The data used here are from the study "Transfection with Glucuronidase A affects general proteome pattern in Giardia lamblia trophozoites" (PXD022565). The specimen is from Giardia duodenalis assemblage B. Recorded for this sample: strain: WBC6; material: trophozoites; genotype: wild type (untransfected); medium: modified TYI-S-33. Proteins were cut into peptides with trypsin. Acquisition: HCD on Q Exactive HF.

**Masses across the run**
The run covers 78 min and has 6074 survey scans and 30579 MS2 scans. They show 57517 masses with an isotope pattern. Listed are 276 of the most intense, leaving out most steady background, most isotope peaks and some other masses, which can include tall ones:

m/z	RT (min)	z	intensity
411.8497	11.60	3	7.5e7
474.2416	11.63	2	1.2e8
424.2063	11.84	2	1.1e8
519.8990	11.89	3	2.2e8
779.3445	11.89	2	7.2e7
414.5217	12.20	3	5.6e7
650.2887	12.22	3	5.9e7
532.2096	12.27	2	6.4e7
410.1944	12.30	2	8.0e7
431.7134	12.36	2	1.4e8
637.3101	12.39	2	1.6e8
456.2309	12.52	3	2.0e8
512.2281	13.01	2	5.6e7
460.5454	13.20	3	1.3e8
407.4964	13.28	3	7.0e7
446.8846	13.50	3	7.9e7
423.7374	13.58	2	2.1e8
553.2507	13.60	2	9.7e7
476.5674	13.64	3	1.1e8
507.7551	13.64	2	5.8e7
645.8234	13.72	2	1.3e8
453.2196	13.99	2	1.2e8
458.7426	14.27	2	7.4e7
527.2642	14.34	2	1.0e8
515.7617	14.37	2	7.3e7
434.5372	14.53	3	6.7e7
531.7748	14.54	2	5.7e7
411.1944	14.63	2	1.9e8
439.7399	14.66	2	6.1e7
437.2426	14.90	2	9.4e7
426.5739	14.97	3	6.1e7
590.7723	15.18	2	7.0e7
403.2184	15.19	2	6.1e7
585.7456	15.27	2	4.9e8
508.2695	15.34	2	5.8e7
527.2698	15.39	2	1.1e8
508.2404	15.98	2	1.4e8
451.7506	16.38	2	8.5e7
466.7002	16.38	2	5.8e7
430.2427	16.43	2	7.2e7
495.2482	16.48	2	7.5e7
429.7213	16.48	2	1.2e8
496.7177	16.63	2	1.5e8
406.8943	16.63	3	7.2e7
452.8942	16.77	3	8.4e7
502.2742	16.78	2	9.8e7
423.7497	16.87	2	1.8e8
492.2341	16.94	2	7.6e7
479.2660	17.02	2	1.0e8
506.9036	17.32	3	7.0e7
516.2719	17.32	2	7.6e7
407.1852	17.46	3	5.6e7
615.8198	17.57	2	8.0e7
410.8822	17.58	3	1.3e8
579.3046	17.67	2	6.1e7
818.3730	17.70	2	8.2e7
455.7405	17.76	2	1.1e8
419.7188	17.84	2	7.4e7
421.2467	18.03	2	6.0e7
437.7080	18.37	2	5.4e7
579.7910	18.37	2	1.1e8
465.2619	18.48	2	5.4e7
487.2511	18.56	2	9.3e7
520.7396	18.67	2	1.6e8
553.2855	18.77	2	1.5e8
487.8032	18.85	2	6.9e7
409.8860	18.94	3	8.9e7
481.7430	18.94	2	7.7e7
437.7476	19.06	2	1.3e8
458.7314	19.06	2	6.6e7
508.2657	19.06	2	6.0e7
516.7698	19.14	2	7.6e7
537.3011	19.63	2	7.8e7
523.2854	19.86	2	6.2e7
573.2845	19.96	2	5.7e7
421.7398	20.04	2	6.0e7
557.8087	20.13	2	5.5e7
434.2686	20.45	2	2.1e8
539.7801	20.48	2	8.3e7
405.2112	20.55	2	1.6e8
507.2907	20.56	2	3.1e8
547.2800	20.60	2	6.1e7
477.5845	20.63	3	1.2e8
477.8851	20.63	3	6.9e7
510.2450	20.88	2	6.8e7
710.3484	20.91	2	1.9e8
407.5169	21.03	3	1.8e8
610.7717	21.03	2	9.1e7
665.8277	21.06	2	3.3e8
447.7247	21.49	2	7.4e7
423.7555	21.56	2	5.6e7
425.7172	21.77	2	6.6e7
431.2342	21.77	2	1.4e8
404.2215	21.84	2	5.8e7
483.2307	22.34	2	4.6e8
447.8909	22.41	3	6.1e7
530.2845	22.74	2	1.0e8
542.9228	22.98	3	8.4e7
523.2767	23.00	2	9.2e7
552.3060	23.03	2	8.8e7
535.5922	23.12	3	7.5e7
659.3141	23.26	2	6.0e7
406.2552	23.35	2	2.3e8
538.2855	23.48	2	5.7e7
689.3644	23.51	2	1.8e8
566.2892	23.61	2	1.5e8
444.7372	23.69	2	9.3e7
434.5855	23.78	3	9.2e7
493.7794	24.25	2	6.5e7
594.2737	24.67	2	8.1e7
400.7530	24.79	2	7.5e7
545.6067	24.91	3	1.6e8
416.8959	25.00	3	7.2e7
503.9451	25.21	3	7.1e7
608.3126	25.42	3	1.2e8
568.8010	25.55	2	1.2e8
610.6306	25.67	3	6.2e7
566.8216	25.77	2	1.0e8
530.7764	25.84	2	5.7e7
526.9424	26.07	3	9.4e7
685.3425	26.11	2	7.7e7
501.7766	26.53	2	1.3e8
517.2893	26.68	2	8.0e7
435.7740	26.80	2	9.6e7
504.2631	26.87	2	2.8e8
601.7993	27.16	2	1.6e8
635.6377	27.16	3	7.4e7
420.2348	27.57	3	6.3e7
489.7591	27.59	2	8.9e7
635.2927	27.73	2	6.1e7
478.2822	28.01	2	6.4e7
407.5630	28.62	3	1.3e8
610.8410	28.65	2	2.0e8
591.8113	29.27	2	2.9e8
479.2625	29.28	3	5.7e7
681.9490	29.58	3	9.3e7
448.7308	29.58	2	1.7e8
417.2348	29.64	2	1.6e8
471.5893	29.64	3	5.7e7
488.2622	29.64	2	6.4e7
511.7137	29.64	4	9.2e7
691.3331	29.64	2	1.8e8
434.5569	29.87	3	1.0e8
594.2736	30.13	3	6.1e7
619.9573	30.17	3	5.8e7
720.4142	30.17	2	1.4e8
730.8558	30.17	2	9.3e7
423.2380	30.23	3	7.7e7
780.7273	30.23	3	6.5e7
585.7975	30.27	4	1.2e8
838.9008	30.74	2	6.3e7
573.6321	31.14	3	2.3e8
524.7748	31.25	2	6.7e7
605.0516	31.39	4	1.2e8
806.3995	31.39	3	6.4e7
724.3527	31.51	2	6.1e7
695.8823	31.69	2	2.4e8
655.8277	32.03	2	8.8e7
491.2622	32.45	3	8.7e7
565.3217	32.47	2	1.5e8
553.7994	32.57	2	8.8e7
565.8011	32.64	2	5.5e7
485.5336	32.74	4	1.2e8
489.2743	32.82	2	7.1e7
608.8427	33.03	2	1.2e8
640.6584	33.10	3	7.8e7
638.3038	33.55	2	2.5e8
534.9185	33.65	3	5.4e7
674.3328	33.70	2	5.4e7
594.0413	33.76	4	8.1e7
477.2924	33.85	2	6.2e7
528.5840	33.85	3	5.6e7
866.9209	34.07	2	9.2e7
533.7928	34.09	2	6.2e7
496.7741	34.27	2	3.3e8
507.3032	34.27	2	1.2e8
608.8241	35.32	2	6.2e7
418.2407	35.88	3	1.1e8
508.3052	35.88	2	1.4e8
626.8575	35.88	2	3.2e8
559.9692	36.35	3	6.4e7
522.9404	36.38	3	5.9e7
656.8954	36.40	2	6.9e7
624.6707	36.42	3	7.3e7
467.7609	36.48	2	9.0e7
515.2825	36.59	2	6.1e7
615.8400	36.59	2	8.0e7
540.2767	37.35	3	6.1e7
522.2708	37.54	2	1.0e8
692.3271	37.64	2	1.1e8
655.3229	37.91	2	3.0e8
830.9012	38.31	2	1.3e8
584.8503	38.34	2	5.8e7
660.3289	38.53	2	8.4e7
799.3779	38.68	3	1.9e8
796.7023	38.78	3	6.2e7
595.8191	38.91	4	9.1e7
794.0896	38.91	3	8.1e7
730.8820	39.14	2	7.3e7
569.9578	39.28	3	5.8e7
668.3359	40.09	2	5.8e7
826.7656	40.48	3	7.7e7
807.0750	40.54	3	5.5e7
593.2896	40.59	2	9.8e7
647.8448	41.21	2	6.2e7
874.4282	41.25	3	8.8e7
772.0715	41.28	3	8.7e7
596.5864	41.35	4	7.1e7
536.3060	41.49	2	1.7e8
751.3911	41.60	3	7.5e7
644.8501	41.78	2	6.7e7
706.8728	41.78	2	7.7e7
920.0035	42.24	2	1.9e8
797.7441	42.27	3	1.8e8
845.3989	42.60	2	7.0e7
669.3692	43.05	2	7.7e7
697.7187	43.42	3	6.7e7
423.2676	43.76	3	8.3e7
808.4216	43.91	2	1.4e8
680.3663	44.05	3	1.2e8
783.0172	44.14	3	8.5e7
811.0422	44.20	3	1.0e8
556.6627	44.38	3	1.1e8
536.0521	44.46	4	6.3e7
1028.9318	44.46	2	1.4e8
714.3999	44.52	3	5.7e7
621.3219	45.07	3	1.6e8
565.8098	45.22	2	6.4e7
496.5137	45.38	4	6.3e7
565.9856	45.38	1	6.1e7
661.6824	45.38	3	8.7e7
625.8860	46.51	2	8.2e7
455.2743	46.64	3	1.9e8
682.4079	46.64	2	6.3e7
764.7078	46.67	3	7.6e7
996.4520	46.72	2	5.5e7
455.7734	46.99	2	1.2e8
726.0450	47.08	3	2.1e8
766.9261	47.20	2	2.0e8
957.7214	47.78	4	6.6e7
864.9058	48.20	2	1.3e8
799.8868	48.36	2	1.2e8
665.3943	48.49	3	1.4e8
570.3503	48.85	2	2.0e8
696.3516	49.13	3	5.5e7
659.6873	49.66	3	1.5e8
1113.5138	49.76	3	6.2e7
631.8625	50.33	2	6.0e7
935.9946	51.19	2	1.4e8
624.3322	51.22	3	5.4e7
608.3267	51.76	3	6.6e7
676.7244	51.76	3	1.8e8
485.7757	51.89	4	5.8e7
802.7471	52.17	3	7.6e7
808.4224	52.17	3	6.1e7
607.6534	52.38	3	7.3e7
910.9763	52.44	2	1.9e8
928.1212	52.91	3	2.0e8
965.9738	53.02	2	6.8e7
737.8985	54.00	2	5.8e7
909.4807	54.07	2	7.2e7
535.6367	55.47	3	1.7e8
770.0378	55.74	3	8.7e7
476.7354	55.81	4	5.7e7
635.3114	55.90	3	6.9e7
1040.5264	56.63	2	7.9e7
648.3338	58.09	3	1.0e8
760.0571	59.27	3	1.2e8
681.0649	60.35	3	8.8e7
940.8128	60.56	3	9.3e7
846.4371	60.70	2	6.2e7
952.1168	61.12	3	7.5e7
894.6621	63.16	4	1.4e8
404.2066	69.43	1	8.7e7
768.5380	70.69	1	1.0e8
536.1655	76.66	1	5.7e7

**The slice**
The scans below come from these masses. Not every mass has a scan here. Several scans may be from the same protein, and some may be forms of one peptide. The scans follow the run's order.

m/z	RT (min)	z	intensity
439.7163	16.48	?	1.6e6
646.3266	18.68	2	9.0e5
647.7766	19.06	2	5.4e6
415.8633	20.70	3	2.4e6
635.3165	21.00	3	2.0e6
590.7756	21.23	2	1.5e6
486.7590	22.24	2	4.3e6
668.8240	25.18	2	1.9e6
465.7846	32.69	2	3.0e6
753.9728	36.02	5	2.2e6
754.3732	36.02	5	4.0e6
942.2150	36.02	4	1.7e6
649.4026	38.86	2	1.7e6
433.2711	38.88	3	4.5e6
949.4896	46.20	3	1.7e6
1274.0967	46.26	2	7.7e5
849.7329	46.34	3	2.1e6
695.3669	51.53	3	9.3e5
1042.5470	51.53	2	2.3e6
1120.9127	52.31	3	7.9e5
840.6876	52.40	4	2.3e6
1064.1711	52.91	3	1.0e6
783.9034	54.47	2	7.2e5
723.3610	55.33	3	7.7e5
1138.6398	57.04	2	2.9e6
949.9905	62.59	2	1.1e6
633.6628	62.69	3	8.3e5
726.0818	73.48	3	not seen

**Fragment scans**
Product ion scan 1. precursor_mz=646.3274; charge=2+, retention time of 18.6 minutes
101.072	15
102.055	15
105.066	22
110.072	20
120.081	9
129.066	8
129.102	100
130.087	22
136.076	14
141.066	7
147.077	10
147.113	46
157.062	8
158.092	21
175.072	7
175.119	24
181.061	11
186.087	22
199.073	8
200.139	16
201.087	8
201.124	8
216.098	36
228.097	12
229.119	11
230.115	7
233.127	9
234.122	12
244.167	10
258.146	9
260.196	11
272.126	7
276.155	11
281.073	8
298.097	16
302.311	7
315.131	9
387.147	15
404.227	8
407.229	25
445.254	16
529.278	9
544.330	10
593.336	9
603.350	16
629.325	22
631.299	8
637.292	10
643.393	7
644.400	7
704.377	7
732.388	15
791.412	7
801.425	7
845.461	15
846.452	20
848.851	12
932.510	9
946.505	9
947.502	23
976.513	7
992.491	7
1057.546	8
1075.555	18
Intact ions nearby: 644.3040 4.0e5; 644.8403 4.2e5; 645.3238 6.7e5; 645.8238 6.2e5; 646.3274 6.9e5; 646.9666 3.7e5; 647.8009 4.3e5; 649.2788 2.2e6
Assignment: SSANSLNQETIK
Probability correct: 0.99
Peak labels:
* 101.072 = imm. Q
* 102.055 = imm. E
* 129.102 = y1-H2O
* 130.087 = y1-NH3
* 147.077 = a2
* 147.113 = y1
* 157.062 = b2-H2O
* 175.072 = b2
* 228.097 = b3-H2O
* 260.196 = y2
* 732.388 = y6
* 845.461 = y7
* 932.510 = y8

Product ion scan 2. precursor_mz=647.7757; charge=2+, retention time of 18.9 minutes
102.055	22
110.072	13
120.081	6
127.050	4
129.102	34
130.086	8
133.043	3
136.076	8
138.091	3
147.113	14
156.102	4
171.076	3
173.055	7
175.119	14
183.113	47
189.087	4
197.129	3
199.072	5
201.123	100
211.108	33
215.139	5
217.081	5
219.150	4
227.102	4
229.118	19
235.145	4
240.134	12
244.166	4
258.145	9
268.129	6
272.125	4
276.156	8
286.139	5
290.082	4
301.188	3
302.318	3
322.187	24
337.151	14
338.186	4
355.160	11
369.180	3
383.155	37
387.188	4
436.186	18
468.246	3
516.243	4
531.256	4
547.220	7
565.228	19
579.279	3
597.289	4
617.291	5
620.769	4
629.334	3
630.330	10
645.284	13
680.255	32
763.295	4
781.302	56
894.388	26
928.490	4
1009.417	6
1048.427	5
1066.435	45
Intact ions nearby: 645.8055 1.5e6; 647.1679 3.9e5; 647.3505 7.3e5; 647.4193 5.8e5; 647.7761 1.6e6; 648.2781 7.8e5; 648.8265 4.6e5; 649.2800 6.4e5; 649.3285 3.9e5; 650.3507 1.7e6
Assignment: EVGDLTDEC[Carbamidomethyl]EK
Probability correct: 0.99
Peak labels:
* 102.055 = a1
* 129.102 = y1-H2O
* 130.086 = y1-NH3
* 133.043 = imm. C(cam)
* 147.113 = y1
* 173.055 = int. GD
* 189.087 = int. TD-CO
* 197.129 = int. LT-H2O
* 199.072 = int. TD-H2O
* 201.123 = a2
* 211.108 = b2-H2O
* 215.139 = int. LT
* 217.081 = int. TD
* 229.118 = b2
* 258.145 = a3
* 268.129 = b3-H2O
* 272.125 = int. VGD
* 276.156 = y2
* 286.139 = b3
* 290.082 = int. EC[Carbamidomethyl]
* 383.155 = b4-H2O
* 387.188 = int. GDLT
* 436.186 = y3
* 547.220 = y4-H2O
* 565.228 = y4
* 597.289 = b6-H2O
* 680.255 = y5
* 763.295 = y6-H2O
* 781.302 = y6
* 894.388 = y7
* 1009.417 = y8
* 1048.427 = y9-H2O
* 1066.435 = y9

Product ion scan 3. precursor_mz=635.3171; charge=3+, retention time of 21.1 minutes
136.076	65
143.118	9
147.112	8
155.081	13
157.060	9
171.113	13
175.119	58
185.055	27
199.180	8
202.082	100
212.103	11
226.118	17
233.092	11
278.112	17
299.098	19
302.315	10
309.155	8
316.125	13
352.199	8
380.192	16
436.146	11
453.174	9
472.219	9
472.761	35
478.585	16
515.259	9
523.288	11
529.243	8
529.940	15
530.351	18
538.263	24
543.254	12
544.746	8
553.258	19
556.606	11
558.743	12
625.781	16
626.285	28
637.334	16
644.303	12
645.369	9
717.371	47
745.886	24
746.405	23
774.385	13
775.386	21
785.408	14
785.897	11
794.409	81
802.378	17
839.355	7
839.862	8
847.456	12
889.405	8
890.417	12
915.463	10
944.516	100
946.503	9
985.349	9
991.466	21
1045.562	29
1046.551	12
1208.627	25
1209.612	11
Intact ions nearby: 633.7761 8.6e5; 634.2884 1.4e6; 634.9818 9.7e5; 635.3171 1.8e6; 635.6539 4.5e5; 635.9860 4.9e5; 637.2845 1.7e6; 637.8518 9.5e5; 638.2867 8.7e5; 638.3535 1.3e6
Assignment: SNNPGPGAYTPTTDQVKR at M+1
Probability correct: 0.99
Peak labels:
* 136.076 = imm. Y
* 155.081 = int. PG
* 175.119 = y1
* 185.055 = b2-NH3
* 202.082 = b2
* 212.103 = int. NP
* 226.118 = int. PGA
* 299.098 = b3-NH3
* 309.155 = int. PGPG
* 316.125 = b3
* 380.192 = int. PGPGA
* 453.174 = b5-NH3
* 472.761 = y8^2+
* 523.288 = y9^2+
* 529.940 = y15^3+
* 543.254 = int. PGPGAY
* 645.369 = y5
* 717.371 = y13^2+
* 745.886 = y14^2+
* 785.408 = y15-H2O^2+
* 785.897 = y15-NH3^2+
* 794.409 = y15^2+
* 847.456 = y7
* 944.516 = y8
* 1045.562 = y9
* 1208.627 = y10

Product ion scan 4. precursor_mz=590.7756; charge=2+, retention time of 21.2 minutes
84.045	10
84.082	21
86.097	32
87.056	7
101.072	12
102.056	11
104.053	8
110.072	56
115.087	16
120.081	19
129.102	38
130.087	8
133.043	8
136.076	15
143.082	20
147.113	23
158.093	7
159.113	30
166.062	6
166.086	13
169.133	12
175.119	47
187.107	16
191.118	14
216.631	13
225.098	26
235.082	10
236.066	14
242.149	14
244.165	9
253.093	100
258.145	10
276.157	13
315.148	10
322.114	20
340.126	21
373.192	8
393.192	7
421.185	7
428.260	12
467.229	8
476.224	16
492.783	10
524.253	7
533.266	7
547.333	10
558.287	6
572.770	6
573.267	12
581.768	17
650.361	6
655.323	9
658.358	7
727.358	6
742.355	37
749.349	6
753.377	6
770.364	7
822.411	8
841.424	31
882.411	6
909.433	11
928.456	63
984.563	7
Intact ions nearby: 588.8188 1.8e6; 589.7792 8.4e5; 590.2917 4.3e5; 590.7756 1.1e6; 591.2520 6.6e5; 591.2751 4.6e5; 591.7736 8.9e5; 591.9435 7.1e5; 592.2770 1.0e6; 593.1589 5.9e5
Assignment: DHSVSYVSMR
Probability correct: 0.99
Peak labels:
* 104.053 = imm. M
* 110.072 = imm. H
* 136.076 = imm. Y
* 158.093 = y1-NH3
* 159.113 = int. SV-CO
* 175.119 = y1
* 187.107 = int. SV
* 225.098 = a2
* 235.082 = b2-H2O
* 253.093 = b2
* 322.114 = b3-H2O
* 340.126 = b3
* 393.192 = y3
* 421.185 = b4-H2O
* 524.253 = y9-H2O^2+
* 533.266 = y9^2+
* 581.768 = precursor-H2O^2+
* 655.323 = y5
* 742.355 = y6
* 841.424 = y7
* 928.456 = y8

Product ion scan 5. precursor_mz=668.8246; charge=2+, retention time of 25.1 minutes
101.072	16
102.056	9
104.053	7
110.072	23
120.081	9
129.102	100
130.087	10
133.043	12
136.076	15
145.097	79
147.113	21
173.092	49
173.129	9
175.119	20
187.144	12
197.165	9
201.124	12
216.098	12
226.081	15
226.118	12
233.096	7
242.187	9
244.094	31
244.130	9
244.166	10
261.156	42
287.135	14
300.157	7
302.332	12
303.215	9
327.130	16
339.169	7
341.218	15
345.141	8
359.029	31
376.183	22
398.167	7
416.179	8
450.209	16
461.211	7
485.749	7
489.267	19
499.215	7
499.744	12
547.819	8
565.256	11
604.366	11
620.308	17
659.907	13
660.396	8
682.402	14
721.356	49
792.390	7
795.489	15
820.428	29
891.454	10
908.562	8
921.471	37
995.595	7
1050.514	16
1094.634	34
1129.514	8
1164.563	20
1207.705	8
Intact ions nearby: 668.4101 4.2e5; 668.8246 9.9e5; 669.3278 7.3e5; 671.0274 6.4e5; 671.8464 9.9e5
Assignment: TANETVTMLDNK
Probability correct: 0.99
Peak labels:
* 102.056 = imm. E
* 104.053 = imm. M
* 129.102 = y1-H2O
* 130.087 = y1-NH3
* 145.097 = a2
* 147.113 = y1
* 173.092 = b2
* 173.129 = int. TV-CO
* 201.124 = int. TV
* 216.098 = int. NE-CO
* 226.081 = int. NE-H2O
* 233.096 = int. TM
* 244.094 = int. NE
* 244.130 = y2-NH3
* 261.156 = y2
* 287.135 = b3
* 327.130 = int. NET-H2O
* 345.141 = int. NET
* 376.183 = y3
* 398.167 = b4-H2O
* 416.179 = b4
* 461.211 = int. TMLD
* 489.267 = y4
* 499.215 = b5-H2O
* 620.308 = y5
* 721.356 = y6
* 820.428 = y7
* 921.471 = y8
* 1050.514 = y9
* 1164.563 = y10

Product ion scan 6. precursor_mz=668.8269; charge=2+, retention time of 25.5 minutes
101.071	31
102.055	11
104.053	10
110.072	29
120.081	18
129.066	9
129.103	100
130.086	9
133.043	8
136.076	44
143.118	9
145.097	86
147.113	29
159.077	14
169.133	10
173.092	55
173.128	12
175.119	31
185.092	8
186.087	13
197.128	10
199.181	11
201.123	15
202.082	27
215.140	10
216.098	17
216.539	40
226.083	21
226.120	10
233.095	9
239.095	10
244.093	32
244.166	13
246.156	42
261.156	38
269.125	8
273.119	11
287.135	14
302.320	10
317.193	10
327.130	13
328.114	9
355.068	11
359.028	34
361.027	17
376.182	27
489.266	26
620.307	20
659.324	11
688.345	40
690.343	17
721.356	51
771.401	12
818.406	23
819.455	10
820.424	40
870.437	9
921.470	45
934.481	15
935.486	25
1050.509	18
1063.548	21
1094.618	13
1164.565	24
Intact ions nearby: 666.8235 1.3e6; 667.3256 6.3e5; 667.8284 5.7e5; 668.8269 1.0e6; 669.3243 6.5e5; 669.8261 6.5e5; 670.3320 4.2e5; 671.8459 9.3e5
Same precursor as scan 5 and at about the same time. Recurring here: scan 5's y3, y4, y5, y6, y7, y8, y9 and y10.
Assignment: TANETVTMLDNK
Probability correct: 0.99
Peak labels:
* 102.055 = imm. E
* 104.053 = imm. M
* 129.103 = y1-H2O
* 130.086 = y1-NH3
* 145.097 = a2
* 147.113 = y1
* 173.092 = b2
* 261.156 = y2
* 269.125 = b3-H2O
* 287.135 = b3
* 376.182 = y3
* 489.266 = y4
* 620.307 = y5
* 721.356 = y6
* 820.424 = y7
* 921.470 = y8
* 1050.509 = y9
* 1164.565 = y10

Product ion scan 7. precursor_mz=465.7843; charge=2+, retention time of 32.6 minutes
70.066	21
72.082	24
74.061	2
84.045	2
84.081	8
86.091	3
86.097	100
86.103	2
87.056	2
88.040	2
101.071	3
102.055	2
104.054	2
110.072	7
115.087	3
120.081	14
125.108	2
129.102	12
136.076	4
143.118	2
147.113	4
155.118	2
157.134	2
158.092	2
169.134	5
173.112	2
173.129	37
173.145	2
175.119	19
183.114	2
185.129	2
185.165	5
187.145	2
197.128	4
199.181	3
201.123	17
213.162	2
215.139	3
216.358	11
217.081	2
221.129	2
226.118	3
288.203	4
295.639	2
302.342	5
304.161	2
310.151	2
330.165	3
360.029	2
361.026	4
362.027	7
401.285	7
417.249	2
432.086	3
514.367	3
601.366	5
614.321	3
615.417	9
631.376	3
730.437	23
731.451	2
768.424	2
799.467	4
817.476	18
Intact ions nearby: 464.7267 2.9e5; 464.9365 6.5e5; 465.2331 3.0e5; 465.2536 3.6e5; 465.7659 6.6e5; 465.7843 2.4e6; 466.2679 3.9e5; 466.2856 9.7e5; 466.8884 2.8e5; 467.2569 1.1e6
Assignment: LSDTLIIR
Probability correct: 0.99
Peak labels:
* 74.061 = imm. T
* 86.097 = imm. L/I
* 88.040 = imm. D
* 158.092 = y1-NH3
* 173.129 = a2
* 175.119 = y1
* 183.114 = b2-H2O
* 187.145 = int. TL-CO
* 197.128 = int. TL-H2O
* 201.123 = b2
* 215.139 = int. TL
* 217.081 = int. DT
* 288.203 = y2
* 330.165 = int. DTL
* 401.285 = y3
* 514.367 = y4
* 615.417 = y5
* 730.437 = y6
* 799.467 = y7-H2O
* 817.476 = y7

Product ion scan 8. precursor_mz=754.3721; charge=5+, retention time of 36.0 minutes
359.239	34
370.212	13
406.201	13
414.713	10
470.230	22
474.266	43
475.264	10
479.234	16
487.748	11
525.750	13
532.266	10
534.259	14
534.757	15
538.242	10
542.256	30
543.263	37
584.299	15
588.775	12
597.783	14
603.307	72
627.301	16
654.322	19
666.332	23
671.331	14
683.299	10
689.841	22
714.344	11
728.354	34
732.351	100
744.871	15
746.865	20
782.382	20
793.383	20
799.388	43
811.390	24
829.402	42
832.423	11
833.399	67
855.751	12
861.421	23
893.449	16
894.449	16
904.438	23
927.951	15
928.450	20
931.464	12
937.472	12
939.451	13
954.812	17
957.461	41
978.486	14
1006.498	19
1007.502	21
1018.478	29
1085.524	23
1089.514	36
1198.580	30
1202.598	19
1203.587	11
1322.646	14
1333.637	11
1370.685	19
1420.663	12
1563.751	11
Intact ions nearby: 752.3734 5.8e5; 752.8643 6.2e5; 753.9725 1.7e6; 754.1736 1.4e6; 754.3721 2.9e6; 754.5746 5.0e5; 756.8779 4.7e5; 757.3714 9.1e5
Assignment: KPGAETSGTQQVSVPGSKGDPLSHSMIANATEEDIAR at M+2
Probability correct: 0.99
Peak labels:
* 359.239 = y3
* 406.201 = b9-H2O^2+
* 470.230 = b10-H2O^2+
* 474.266 = y4
* 479.234 = b10^2+
* 534.259 = b11-H2O^2+
* 534.757 = b11-H2O^2+ M+1
* 542.256 = int. PGSKGD
* 543.263 = b11^2+
* 584.299 = b6
* 603.307 = y5
* 627.301 = b13-H2O^2+
* 671.331 = b7
* 714.344 = y6-H2O
* 728.354 = b8
* 732.351 = y6
* 799.388 = y23^3+
* 811.390 = b9-H2O
* 829.402 = b9
* 833.399 = y7
* 861.421 = y25^3+
* 894.449 = y26^3+
* 904.438 = y8
* 927.951 = y17^2+
* 928.450 = y17^2+ M+1
* 939.451 = b10-H2O
* 954.812 = b29^3+
* 957.461 = b10
* 978.486 = b30^3+
* 1018.478 = y9
* 1085.524 = b11
* 1089.514 = y10
* 1198.580 = y23^2+
* 1202.598 = y11
* 1333.637 = y12
* 1370.685 = b14
* 1420.663 = y13

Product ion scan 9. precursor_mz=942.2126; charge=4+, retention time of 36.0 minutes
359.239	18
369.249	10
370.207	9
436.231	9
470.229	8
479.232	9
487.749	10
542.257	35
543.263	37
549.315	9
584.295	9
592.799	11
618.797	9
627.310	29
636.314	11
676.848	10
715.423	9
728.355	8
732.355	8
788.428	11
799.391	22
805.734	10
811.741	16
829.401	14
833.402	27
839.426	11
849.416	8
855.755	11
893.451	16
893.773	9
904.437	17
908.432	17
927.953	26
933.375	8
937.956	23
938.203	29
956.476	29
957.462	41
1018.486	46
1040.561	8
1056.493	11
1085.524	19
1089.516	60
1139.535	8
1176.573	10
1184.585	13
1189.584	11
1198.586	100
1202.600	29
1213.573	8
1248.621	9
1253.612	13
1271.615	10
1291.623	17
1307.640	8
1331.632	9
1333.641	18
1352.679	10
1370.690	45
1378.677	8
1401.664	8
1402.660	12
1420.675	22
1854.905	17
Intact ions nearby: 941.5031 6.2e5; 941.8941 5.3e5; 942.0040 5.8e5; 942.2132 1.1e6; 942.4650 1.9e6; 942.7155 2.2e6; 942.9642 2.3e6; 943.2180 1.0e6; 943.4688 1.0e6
Assignment: KPGAETSGTQQVSVPGSKGDPLSHSMIANATEEDIAR
Probability correct: 0.99
Peak labels:
* 359.239 = y3
* 370.207 = int. PGSK
* 470.229 = b10-H2O^2+
* 479.232 = b10^2+
* 542.257 = int. PGSKGD
* 543.263 = b11^2+
* 584.295 = b6
* 592.799 = b12^2+
* 627.310 = b13-H2O^2+
* 636.314 = b13^2+
* 676.848 = b14-H2O^2+
* 728.355 = b8
* 732.355 = y6
* 799.391 = y23^3+
* 811.741 = b25^3+
* 829.401 = b9
* 833.402 = y7
* 904.437 = y8
* 927.953 = y17^2+
* 937.956 = precursor-NH3^4+
* 938.203 = precursor-NH3^4+ M+1
* 956.476 = b20^2+
* 957.462 = b10
* 1018.486 = y9
* 1085.524 = b11
* 1089.516 = y10
* 1184.585 = b12
* 1189.584 = y23-H2O^2+
* 1198.586 = y23^2+
* 1202.600 = y11
* 1253.612 = b13-H2O
* 1271.615 = b13
* 1291.623 = y25^2+
* 1333.641 = y12
* 1352.679 = b14-H2O
* 1370.690 = b14
* 1402.660 = y13-H2O
* 1420.675 = y13
* 1854.905 = y17

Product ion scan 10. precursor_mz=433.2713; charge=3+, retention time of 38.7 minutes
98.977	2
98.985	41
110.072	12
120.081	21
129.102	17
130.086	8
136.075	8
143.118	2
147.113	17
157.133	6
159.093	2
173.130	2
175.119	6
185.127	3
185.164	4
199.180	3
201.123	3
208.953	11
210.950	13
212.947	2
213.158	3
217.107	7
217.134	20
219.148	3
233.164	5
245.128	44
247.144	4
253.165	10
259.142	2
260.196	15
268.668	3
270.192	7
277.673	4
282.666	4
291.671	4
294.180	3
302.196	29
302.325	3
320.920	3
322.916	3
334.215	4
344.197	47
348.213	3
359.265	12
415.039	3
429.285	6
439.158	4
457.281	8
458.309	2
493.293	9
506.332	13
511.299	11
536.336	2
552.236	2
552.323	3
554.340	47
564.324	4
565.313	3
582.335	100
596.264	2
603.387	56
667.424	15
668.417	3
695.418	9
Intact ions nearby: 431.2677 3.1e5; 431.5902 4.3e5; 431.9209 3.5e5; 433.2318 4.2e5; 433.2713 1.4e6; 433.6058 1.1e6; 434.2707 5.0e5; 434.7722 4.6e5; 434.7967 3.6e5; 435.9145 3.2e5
Assignment: IRPGSAIPFVIK
Probability correct: 0.99
Peak labels:
* 120.081 = imm. F
* 129.102 = y1-H2O
* 130.086 = y1-NH3
* 147.113 = y1
* 157.133 = int. AI-CO
* 175.119 = b3-H2O^2+
* 185.127 = int. AI
* 185.164 = int. VI-CO
* 213.158 = int. VI
* 217.134 = int. PF-CO
* 245.128 = int. PF
* 247.144 = b5-H2O^2+
* 253.165 = b2-NH3
* 260.196 = y2
* 270.192 = b2
* 282.666 = b6-H2O^2+
* 291.671 = b6^2+
* 302.196 = y5^2+
* 344.197 = int. PFV
* 348.213 = b7^2+
* 359.265 = y3
* 457.281 = y9-H2O^2+
* 506.332 = y4
* 511.299 = b5
* 554.340 = a6
* 564.324 = b6-H2O
* 565.313 = b6-NH3
* 582.335 = b6
* 603.387 = y5
* 667.424 = a7
* 695.418 = b7

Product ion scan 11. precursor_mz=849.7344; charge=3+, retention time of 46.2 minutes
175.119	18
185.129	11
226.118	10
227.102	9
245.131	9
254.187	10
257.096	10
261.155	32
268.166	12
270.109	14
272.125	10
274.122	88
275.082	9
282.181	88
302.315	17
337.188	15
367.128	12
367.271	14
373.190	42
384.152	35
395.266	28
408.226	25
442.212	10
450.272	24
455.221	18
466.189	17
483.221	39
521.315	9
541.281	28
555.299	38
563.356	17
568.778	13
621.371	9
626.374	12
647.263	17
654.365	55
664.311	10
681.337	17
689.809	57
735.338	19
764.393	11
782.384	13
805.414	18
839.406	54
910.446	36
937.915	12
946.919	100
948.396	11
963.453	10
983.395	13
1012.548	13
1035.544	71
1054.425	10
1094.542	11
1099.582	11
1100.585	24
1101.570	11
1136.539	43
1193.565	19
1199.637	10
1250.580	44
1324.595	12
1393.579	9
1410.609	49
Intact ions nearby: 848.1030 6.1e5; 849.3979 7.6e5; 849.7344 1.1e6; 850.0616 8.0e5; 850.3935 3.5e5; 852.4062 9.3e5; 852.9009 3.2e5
Assignment: IC[Carbamidomethyl]VPAIPGDNVC[Carbamidomethyl]GGPEAGTC[Carbamidomethyl]LFNK at M+1
Probability correct: 0.99
Peak labels:
* 185.129 = int. AI
* 227.102 = int. PE
* 261.155 = y2
* 268.166 = int. VPA
* 270.109 = int. PGD
* 274.122 = b2
* 275.082 = int. C[Carbamidomethyl]GG
* 282.181 = int. PAI
* 373.190 = b3
* 384.152 = int. PGDN
* 408.226 = y3
* 483.221 = int. PGDNV
* 521.315 = y4
* 541.281 = b5
* 568.778 = y10^2+
* 654.365 = b6
* 664.311 = y5-NH3
* 681.337 = y5
* 782.384 = y6
* 839.406 = y7
* 910.446 = y8
* 937.915 = y18-H2O^2+
* 946.919 = y18^2+
* 1136.539 = y10
* 1193.565 = y11
* 1250.580 = y12
* 1393.579 = y13-NH3
* 1410.609 = y13

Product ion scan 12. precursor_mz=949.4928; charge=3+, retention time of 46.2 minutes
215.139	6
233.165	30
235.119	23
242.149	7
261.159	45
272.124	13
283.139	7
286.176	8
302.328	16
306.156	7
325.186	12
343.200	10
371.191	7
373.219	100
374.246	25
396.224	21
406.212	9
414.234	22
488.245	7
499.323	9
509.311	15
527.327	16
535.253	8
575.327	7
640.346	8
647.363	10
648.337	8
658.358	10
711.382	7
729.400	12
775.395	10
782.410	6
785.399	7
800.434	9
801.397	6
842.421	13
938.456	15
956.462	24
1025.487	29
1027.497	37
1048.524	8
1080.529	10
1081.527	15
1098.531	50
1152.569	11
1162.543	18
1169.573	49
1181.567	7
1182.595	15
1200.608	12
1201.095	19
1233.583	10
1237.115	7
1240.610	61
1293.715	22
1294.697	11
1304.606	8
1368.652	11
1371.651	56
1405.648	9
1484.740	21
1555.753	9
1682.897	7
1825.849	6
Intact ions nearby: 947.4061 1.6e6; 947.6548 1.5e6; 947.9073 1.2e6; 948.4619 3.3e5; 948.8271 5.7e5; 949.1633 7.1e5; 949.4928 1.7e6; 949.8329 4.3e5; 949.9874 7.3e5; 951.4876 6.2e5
Assignment: FVISPHAGLVYSGLTAAHSYSSIDPTR
Probability correct: 0.85
Peak labels:
* 242.149 = int. AGL
* 286.176 = int. LTA
* 306.156 = int. PHA
* 373.219 = y3
* 488.245 = y4
* 575.327 = int. PHAGLV
* 775.395 = y7
* 938.456 = y8
* 1025.487 = y9
* 1162.543 = y10
* 1200.608 = y23^2+
* 1233.583 = y11
* 1304.606 = y12
* 1405.648 = y13
* 1825.849 = y17

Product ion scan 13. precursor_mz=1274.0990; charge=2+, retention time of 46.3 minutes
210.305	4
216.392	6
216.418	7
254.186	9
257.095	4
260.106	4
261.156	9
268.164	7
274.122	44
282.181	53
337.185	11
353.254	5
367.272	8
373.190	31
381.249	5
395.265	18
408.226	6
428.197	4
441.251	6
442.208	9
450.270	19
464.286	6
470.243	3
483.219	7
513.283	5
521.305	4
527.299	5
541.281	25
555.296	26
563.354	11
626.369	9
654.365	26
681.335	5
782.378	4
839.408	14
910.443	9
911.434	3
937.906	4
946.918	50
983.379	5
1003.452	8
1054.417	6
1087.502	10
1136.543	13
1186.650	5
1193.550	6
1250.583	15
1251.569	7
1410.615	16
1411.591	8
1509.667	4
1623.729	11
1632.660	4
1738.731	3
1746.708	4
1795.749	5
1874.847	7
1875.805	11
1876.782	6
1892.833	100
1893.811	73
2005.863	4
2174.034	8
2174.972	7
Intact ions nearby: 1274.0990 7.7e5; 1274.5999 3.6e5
Assignment: IC[Carbamidomethyl]VPAIPGDNVC[Carbamidomethyl]GGPEAGTC[Carbamidomethyl]LFNK at M+1
Probability correct: 0.99
Peak labels:
* 260.106 = int. C[Carbamidomethyl]V
* 261.156 = y2
* 268.164 = int. VPA
* 274.122 = b2
* 282.181 = int. PAI
* 373.190 = b3
* 381.249 = int. VPAI
* 408.226 = y3
* 428.197 = int. C[Carbamidomethyl]VPA
* 470.243 = b4
* 483.219 = int. PGDNV
* 513.283 = a5
* 521.305 = y4
* 541.281 = b5
* 626.369 = a6
* 654.365 = b6
* 681.335 = y5
* 782.378 = y6
* 839.408 = y7
* 910.443 = y8
* 937.906 = y18-H2O^2+
* 946.918 = y18^2+
* 1003.452 = y19^2+
* 1087.502 = y21^2+
* 1136.543 = y10
* 1193.550 = y11
* 1250.583 = y12
* 1410.615 = y13
* 1509.667 = y14
* 1623.729 = y15
* 1738.731 = y16
* 1795.749 = y17
* 1874.847 = y18-H2O
* 1875.805 = y18-NH3
* 1892.833 = y18
* 2174.034 = y21

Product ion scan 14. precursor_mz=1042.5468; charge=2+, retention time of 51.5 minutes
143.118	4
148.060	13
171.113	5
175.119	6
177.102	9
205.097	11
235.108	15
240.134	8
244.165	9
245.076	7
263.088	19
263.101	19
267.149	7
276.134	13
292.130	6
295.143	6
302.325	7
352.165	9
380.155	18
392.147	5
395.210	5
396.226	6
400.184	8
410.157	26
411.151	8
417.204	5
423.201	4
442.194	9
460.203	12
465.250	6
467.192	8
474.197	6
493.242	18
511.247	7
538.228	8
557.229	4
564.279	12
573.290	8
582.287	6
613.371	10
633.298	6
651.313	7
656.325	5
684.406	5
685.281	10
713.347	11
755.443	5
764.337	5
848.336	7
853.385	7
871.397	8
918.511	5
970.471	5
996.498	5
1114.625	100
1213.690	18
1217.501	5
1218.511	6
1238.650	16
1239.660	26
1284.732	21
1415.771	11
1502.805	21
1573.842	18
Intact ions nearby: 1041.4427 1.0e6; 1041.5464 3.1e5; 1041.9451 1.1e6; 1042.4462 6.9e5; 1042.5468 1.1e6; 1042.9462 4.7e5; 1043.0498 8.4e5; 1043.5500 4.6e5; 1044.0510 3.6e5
Assignment: EGPGGLASMAVPVYAAPEVLR
Probability correct: 0.99
Peak labels:
* 143.118 = int. GL-CO
* 171.113 = int. GL
* 175.119 = y1
* 235.108 = int. YA
* 240.134 = int. AAP
* 380.155 = b5-H2O
* 396.226 = int. PGGLA
* 493.242 = b6-H2O
* 511.247 = b6
* 564.279 = b7-H2O
* 582.287 = b7
* 613.371 = y5
* 651.313 = b8-H2O
* 684.406 = y6
* 755.443 = y7
* 853.385 = b10-H2O
* 871.397 = b10
* 918.511 = y8
* 970.471 = b11
* 1114.625 = y10
* 1213.690 = y11
* 1284.732 = y12
* 1415.771 = y13
* 1502.805 = y14
* 1573.842 = y15

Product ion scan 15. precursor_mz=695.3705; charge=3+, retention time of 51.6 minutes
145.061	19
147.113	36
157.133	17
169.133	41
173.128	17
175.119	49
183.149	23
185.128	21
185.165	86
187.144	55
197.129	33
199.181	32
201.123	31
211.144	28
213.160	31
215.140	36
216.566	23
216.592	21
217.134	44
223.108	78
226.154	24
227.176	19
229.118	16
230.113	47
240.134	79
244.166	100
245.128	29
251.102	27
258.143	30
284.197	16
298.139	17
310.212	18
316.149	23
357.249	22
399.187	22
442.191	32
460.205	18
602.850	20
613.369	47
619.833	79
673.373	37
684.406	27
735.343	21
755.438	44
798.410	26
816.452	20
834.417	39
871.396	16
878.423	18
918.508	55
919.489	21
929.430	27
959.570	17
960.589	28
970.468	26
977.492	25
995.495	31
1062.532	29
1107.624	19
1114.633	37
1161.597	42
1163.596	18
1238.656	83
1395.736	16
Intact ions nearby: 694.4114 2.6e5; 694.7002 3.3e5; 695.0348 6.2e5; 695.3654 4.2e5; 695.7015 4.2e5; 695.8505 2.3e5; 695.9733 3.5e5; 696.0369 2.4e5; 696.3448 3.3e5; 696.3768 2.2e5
Same neutral mass as scan 14, in a different charge state and at about the same time. Shared peaks include that scan's b10, b11, y1, y5, y6, y7, y8 and y10.
Assignment: EGPGGLASMAVPVYAAPEVLR
Probability correct: 0.90
Peak labels:
* 175.119 = y1
* 613.369 = y5
* 684.406 = y6
* 755.438 = y7
* 871.396 = b10
* 918.508 = y8
* 970.468 = b11
* 1114.633 = y10
Looks chimeric with: TQVDIVLEC[Carbamidomethyl]TGR/2 at m/z 695.86, with b2 230.113, y6 735.343, y7 834.417, y9 1062.532, y10 1161.597

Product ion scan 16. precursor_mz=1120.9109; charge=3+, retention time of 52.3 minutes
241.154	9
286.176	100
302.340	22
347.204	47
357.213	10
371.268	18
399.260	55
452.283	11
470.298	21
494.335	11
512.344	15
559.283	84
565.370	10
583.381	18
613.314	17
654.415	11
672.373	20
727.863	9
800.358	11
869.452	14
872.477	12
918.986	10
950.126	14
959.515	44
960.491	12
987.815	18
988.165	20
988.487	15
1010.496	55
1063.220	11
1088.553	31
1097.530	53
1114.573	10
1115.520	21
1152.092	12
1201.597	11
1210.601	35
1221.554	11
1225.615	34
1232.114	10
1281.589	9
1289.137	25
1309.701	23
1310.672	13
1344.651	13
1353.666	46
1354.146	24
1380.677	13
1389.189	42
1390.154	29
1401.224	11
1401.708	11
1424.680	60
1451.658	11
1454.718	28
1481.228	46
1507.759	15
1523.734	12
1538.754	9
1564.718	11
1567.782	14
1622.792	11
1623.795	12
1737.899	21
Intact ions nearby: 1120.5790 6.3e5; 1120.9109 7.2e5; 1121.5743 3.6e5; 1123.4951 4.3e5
Assignment: TALILAAENC[Carbamidomethyl]HTEVVGLLTQHESSLLPDATR at M+1
Probability correct: 0.99
Peak labels:
* 286.176 = b3
* 347.204 = y3
* 399.260 = b4
* 494.335 = b5-H2O
* 512.344 = b5
* 559.283 = y5
* 565.370 = b6-H2O
* 583.381 = b6
* 613.314 = y11^2+
* 654.415 = b7
* 672.373 = y6
* 727.863 = y13^2+
* 869.452 = y16^2+
* 872.477 = y8
* 918.986 = y17^2+
* 959.515 = y9
* 1063.220 = y29^3+
* 1088.553 = y10
* 1114.573 = precursor-H2O^3+
* 1152.092 = y21^2+
* 1225.615 = y11
* 1232.114 = y22^2+
* 1289.137 = y23^2+
* 1344.651 = y24-H2O^2+
* 1353.666 = y12
* 1380.677 = y25-NH3^2+
* 1389.189 = y25^2+
* 1401.224 = b26^2+
* 1424.680 = b13
* 1454.718 = y13
* 1481.228 = y27^2+
* 1523.734 = b14
* 1567.782 = y14
* 1622.792 = b15
* 1623.795 = b15 M+1
* 1737.899 = y16

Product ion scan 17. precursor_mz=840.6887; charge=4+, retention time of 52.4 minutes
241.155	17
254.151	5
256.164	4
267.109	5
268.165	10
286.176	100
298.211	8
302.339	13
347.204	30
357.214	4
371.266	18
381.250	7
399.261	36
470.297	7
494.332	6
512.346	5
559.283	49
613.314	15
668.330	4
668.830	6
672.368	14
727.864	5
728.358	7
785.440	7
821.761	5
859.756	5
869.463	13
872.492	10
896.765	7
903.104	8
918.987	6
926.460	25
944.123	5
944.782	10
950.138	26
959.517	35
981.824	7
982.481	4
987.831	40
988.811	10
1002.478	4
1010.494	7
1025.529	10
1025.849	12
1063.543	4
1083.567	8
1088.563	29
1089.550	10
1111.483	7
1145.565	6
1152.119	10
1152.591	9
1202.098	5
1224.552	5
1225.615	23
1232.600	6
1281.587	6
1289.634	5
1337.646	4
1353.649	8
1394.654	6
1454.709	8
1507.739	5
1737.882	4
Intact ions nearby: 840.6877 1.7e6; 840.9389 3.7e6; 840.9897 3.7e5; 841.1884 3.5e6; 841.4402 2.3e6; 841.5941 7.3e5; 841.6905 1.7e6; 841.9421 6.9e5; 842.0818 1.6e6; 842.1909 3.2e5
Assignment: TALILAAENC[Carbamidomethyl]HTEVVGLLTQHESSLLPDATR
Probability correct: 0.99
Peak labels:
* 256.164 = int. LAA
* 267.109 = int. HE
* 268.165 = b3-H2O
* 286.176 = b3
* 298.211 = int. ALI
* 347.204 = y3
* 371.266 = a4
* 381.250 = b4-H2O
* 399.261 = b4
* 494.332 = b5-H2O
* 512.346 = b5
* 559.283 = y5
* 613.314 = y11^2+
* 668.330 = y12-H2O^2+
* 668.830 = y12-NH3^2+
* 672.368 = y6
* 727.864 = y13^2+
* 785.440 = y7
* 821.761 = y22^3+
* 859.756 = y23^3+
* 869.463 = y16^2+
* 872.492 = y8
* 918.987 = y17^2+
* 926.460 = y25^3+
* 950.138 = y26^3+
* 959.517 = y9
* 987.831 = y27^3+
* 1025.529 = y28^3+
* 1083.567 = y20^2+
* 1088.563 = y10
* 1152.119 = y21^2+
* 1225.615 = y11
* 1353.649 = y12
* 1454.709 = y13
* 1737.882 = y16

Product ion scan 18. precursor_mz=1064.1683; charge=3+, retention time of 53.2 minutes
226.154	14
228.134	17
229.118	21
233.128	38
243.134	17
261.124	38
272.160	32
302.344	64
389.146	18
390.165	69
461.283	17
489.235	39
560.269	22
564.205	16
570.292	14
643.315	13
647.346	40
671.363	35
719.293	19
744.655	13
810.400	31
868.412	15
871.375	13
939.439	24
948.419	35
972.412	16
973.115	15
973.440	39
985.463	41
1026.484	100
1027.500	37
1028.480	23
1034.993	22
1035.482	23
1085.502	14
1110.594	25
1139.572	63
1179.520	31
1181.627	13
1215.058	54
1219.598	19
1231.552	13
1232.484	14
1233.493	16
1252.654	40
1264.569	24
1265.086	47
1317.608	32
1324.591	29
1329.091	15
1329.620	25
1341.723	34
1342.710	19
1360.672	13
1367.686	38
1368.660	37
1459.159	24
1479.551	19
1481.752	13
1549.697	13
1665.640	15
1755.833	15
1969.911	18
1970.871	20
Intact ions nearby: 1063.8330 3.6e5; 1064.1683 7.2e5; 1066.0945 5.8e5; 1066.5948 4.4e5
Assignment: none found

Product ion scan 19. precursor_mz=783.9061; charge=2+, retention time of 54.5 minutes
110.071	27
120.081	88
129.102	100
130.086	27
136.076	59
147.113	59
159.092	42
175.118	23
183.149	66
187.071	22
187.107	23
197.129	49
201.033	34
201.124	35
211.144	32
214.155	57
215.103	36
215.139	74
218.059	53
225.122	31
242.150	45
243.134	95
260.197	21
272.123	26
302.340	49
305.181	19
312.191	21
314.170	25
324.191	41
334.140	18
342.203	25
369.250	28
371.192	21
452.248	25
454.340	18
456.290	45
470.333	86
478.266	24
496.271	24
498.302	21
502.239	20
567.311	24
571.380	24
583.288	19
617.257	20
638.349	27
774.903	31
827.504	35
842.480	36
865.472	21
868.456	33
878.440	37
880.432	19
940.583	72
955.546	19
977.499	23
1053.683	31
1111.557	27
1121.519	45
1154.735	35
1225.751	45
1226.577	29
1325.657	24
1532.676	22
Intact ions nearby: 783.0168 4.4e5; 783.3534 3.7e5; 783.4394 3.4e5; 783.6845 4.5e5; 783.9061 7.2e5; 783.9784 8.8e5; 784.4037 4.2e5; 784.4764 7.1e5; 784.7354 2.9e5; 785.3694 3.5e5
Assignment: QLVDGWTALMFSAK
Probability correct: 0.99
Peak labels:
* 120.081 = imm. F
* 129.102 = y1-H2O
* 130.086 = y1-NH3
* 147.113 = y1
* 159.092 = imm. W
* 201.124 = y2-NH3
* 214.155 = a2
* 225.122 = b2-NH3
* 242.150 = b2
* 272.123 = int. VDG
* 305.181 = y3
* 324.191 = b3-NH3
* 452.248 = y4
* 583.288 = y5
* 774.903 = precursor-H2O^2+
* 868.456 = y8
* 1111.557 = y10
* 1226.577 = y11
* 1325.657 = y12
Looks chimeric with: ELVATLLQQTPLLK/2 at m/z 783.98, with b2 243.134, y2 260.197, b3 342.203, y4 470.333, y5 571.380, y8 940.583, y11 1225.751

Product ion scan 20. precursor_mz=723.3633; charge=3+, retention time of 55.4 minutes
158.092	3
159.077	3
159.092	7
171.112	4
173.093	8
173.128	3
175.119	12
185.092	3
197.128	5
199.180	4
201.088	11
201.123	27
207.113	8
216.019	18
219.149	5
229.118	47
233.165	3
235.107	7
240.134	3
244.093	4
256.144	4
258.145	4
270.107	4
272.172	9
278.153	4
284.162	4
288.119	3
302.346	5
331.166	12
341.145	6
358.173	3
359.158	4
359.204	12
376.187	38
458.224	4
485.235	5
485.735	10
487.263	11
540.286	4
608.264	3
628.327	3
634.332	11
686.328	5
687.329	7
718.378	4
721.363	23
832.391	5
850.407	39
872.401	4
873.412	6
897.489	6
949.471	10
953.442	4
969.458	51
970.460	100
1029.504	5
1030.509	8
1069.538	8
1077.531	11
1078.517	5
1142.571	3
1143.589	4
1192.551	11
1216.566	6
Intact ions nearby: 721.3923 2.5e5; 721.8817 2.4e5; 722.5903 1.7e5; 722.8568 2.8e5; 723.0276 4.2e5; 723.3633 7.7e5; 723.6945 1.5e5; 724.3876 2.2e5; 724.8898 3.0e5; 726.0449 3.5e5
Assignment: AESAVGISFLDGAVESFQSPR at M+1
Probability correct: 0.99
Peak labels:
* 158.092 = y1-NH3
* 173.093 = a2
* 175.119 = y1
* 201.088 = b2
* 240.134 = int. SAV-H2O
* 244.093 = int. DGA
* 258.145 = int. SAV
* 270.107 = b3-H2O
* 272.172 = y2
* 288.119 = b3
* 341.145 = b4-H2O
* 359.158 = b4
* 359.204 = y3
* 376.187 = int. FLD
* 458.224 = b5
* 487.263 = y4
* 628.327 = b7
* 634.332 = y5
* 721.363 = y6
* 832.391 = y7-H2O
* 850.407 = y7
* 949.471 = y8
* 1077.531 = y10
* 1192.551 = y11

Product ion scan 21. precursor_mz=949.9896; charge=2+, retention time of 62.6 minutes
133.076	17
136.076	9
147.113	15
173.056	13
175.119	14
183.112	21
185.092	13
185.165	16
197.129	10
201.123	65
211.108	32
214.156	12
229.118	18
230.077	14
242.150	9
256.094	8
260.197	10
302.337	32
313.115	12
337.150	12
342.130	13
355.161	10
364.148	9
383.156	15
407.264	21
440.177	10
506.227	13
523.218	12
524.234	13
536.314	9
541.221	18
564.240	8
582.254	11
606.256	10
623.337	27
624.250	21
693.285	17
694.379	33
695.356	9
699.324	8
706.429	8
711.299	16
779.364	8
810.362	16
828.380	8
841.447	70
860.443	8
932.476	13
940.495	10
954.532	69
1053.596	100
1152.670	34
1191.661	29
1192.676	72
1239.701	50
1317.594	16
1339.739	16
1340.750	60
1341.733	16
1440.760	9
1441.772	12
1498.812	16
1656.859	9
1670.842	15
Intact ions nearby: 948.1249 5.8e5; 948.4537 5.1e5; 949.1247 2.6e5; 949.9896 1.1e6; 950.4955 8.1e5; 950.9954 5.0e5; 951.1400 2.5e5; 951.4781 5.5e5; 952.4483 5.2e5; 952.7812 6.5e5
Assignment: EVGDGTTSVVIFASEFLK
Probability correct: 0.99
Peak labels:
* 147.113 = y1
* 173.056 = int. GD
* 201.123 = a2
* 211.108 = b2-H2O
* 229.118 = b2
* 230.077 = int. GDG
* 260.197 = y2
* 364.148 = int. SEF
* 383.156 = b4-H2O
* 407.264 = y3
* 440.177 = b5-H2O
* 536.314 = y4
* 541.221 = b6-H2O
* 623.337 = y5
* 694.379 = y6
* 828.380 = b9-H2O
* 841.447 = y7
* 954.532 = y8
* 1053.596 = y9
* 1152.670 = y10
* 1239.701 = y11
* 1340.750 = y12
* 1441.772 = y13
* 1498.812 = y14
* 1670.842 = y16

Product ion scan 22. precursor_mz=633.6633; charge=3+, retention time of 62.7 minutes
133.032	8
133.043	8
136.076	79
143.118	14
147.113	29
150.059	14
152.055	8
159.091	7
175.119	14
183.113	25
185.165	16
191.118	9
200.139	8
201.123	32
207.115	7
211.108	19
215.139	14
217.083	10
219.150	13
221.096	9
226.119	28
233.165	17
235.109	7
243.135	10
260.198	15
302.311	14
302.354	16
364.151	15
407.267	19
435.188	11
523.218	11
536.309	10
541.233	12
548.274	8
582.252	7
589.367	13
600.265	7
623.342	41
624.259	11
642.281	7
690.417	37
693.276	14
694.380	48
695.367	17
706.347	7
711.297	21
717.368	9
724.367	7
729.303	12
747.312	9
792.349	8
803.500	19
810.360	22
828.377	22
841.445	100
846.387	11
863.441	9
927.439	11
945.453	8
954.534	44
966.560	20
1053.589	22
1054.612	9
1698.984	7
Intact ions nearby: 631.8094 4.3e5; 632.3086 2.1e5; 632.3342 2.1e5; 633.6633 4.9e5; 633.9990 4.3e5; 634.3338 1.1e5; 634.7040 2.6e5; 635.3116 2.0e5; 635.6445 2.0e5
Same neutral mass as scan 21, at another charge and at about the same time. The peaks in common include scan 21's y2, y3, y4, y5, y6, y7, y8 and y9.
Assignment: EVGDGTTSVVIFASEFLK
Probability correct: 0.99
Peak labels:
* 147.113 = y1
* 201.123 = a2
* 211.108 = b2-H2O
* 217.083 = int. SE
* 260.198 = y2
* 364.151 = int. SEF
* 407.267 = y3
* 435.188 = int. FASE
* 536.309 = y4
* 541.233 = b6-H2O
* 623.342 = y5
* 642.281 = b7-H2O
* 694.380 = y6
* 729.303 = b8-H2O
* 747.312 = b8
* 828.377 = b9-H2O
* 841.445 = y7
* 846.387 = b9
* 927.439 = b10-H2O
* 945.453 = b10
* 954.534 = y8
* 1053.589 = y9

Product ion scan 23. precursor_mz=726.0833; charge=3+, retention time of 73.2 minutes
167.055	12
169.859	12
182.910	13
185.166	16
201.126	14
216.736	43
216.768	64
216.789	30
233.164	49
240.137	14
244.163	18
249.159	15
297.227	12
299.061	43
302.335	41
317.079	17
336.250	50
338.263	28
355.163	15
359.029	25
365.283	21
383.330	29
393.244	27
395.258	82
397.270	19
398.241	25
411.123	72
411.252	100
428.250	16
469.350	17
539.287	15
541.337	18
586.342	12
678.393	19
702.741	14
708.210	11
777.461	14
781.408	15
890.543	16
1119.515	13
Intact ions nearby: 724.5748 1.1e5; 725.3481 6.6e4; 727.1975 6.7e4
Assignment: no confident match

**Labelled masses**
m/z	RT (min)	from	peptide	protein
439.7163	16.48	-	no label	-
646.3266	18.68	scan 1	SSANSLNQETIK	-
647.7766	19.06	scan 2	EVGDLTDEC[Carbamidomethyl]EK	-
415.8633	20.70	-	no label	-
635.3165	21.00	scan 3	SNNPGPGAYTPTTDQVKR at M+1	-
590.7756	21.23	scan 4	DHSVSYVSMR	Cell motility MEMO family protein (A0A132NN77)
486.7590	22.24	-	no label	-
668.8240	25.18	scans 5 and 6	TANETVTMLDNK	Cell motility MEMO family protein (A0A132NN77)
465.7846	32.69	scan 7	LSDTLIIR	-
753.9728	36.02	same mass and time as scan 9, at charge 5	KPGAETSGTQQVSVPGSKGDPLSHSMIANATEEDIAR	-
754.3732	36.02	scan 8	KPGAETSGTQQVSVPGSKGDPLSHSMIANATEEDIAR at M+2	-
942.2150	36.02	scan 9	KPGAETSGTQQVSVPGSKGDPLSHSMIANATEEDIAR	-
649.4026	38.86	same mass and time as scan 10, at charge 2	IRPGSAIPFVIK	-
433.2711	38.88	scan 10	IRPGSAIPFVIK	-
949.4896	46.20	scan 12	FVISPHAGLVYSGLTAAHSYSSIDPTR	Cell motility MEMO family protein (A0A132NN77)
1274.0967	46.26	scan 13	IC[Carbamidomethyl]VPAIPGDNVC[Carbamidomethyl]GGPEAGTC[Carbamidomethyl]LFNK at M+1	-
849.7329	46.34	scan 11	IC[Carbamidomethyl]VPAIPGDNVC[Carbamidomethyl]GGPEAGTC[Carbamidomethyl]LFNK at M+1	-
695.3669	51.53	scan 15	EGPGGLASMAVPVYAAPEVLR	-
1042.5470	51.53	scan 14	EGPGGLASMAVPVYAAPEVLR	-
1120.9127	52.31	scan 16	TALILAAENC[Carbamidomethyl]HTEVVGLLTQHESSLLPDATR at M+1	-
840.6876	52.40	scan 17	TALILAAENC[Carbamidomethyl]HTEVVGLLTQHESSLLPDATR	-
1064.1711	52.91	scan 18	no label	-
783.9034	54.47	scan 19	QLVDGWTALMFSAK	-
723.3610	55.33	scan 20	AESAVGISFLDGAVESFQSPR at M+1	-
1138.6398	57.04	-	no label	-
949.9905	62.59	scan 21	EVGDGTTSVVIFASEFLK	-
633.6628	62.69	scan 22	EVGDGTTSVVIFASEFLK	-
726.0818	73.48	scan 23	no label	-

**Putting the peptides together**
- Scans 4, 5, 6 and 12: 3 peptides of Cell motility MEMO family protein (QR46_4548, A0A132NN77). These scans cover residues 40-66, 199-210 and 271-280 of its 285 residues.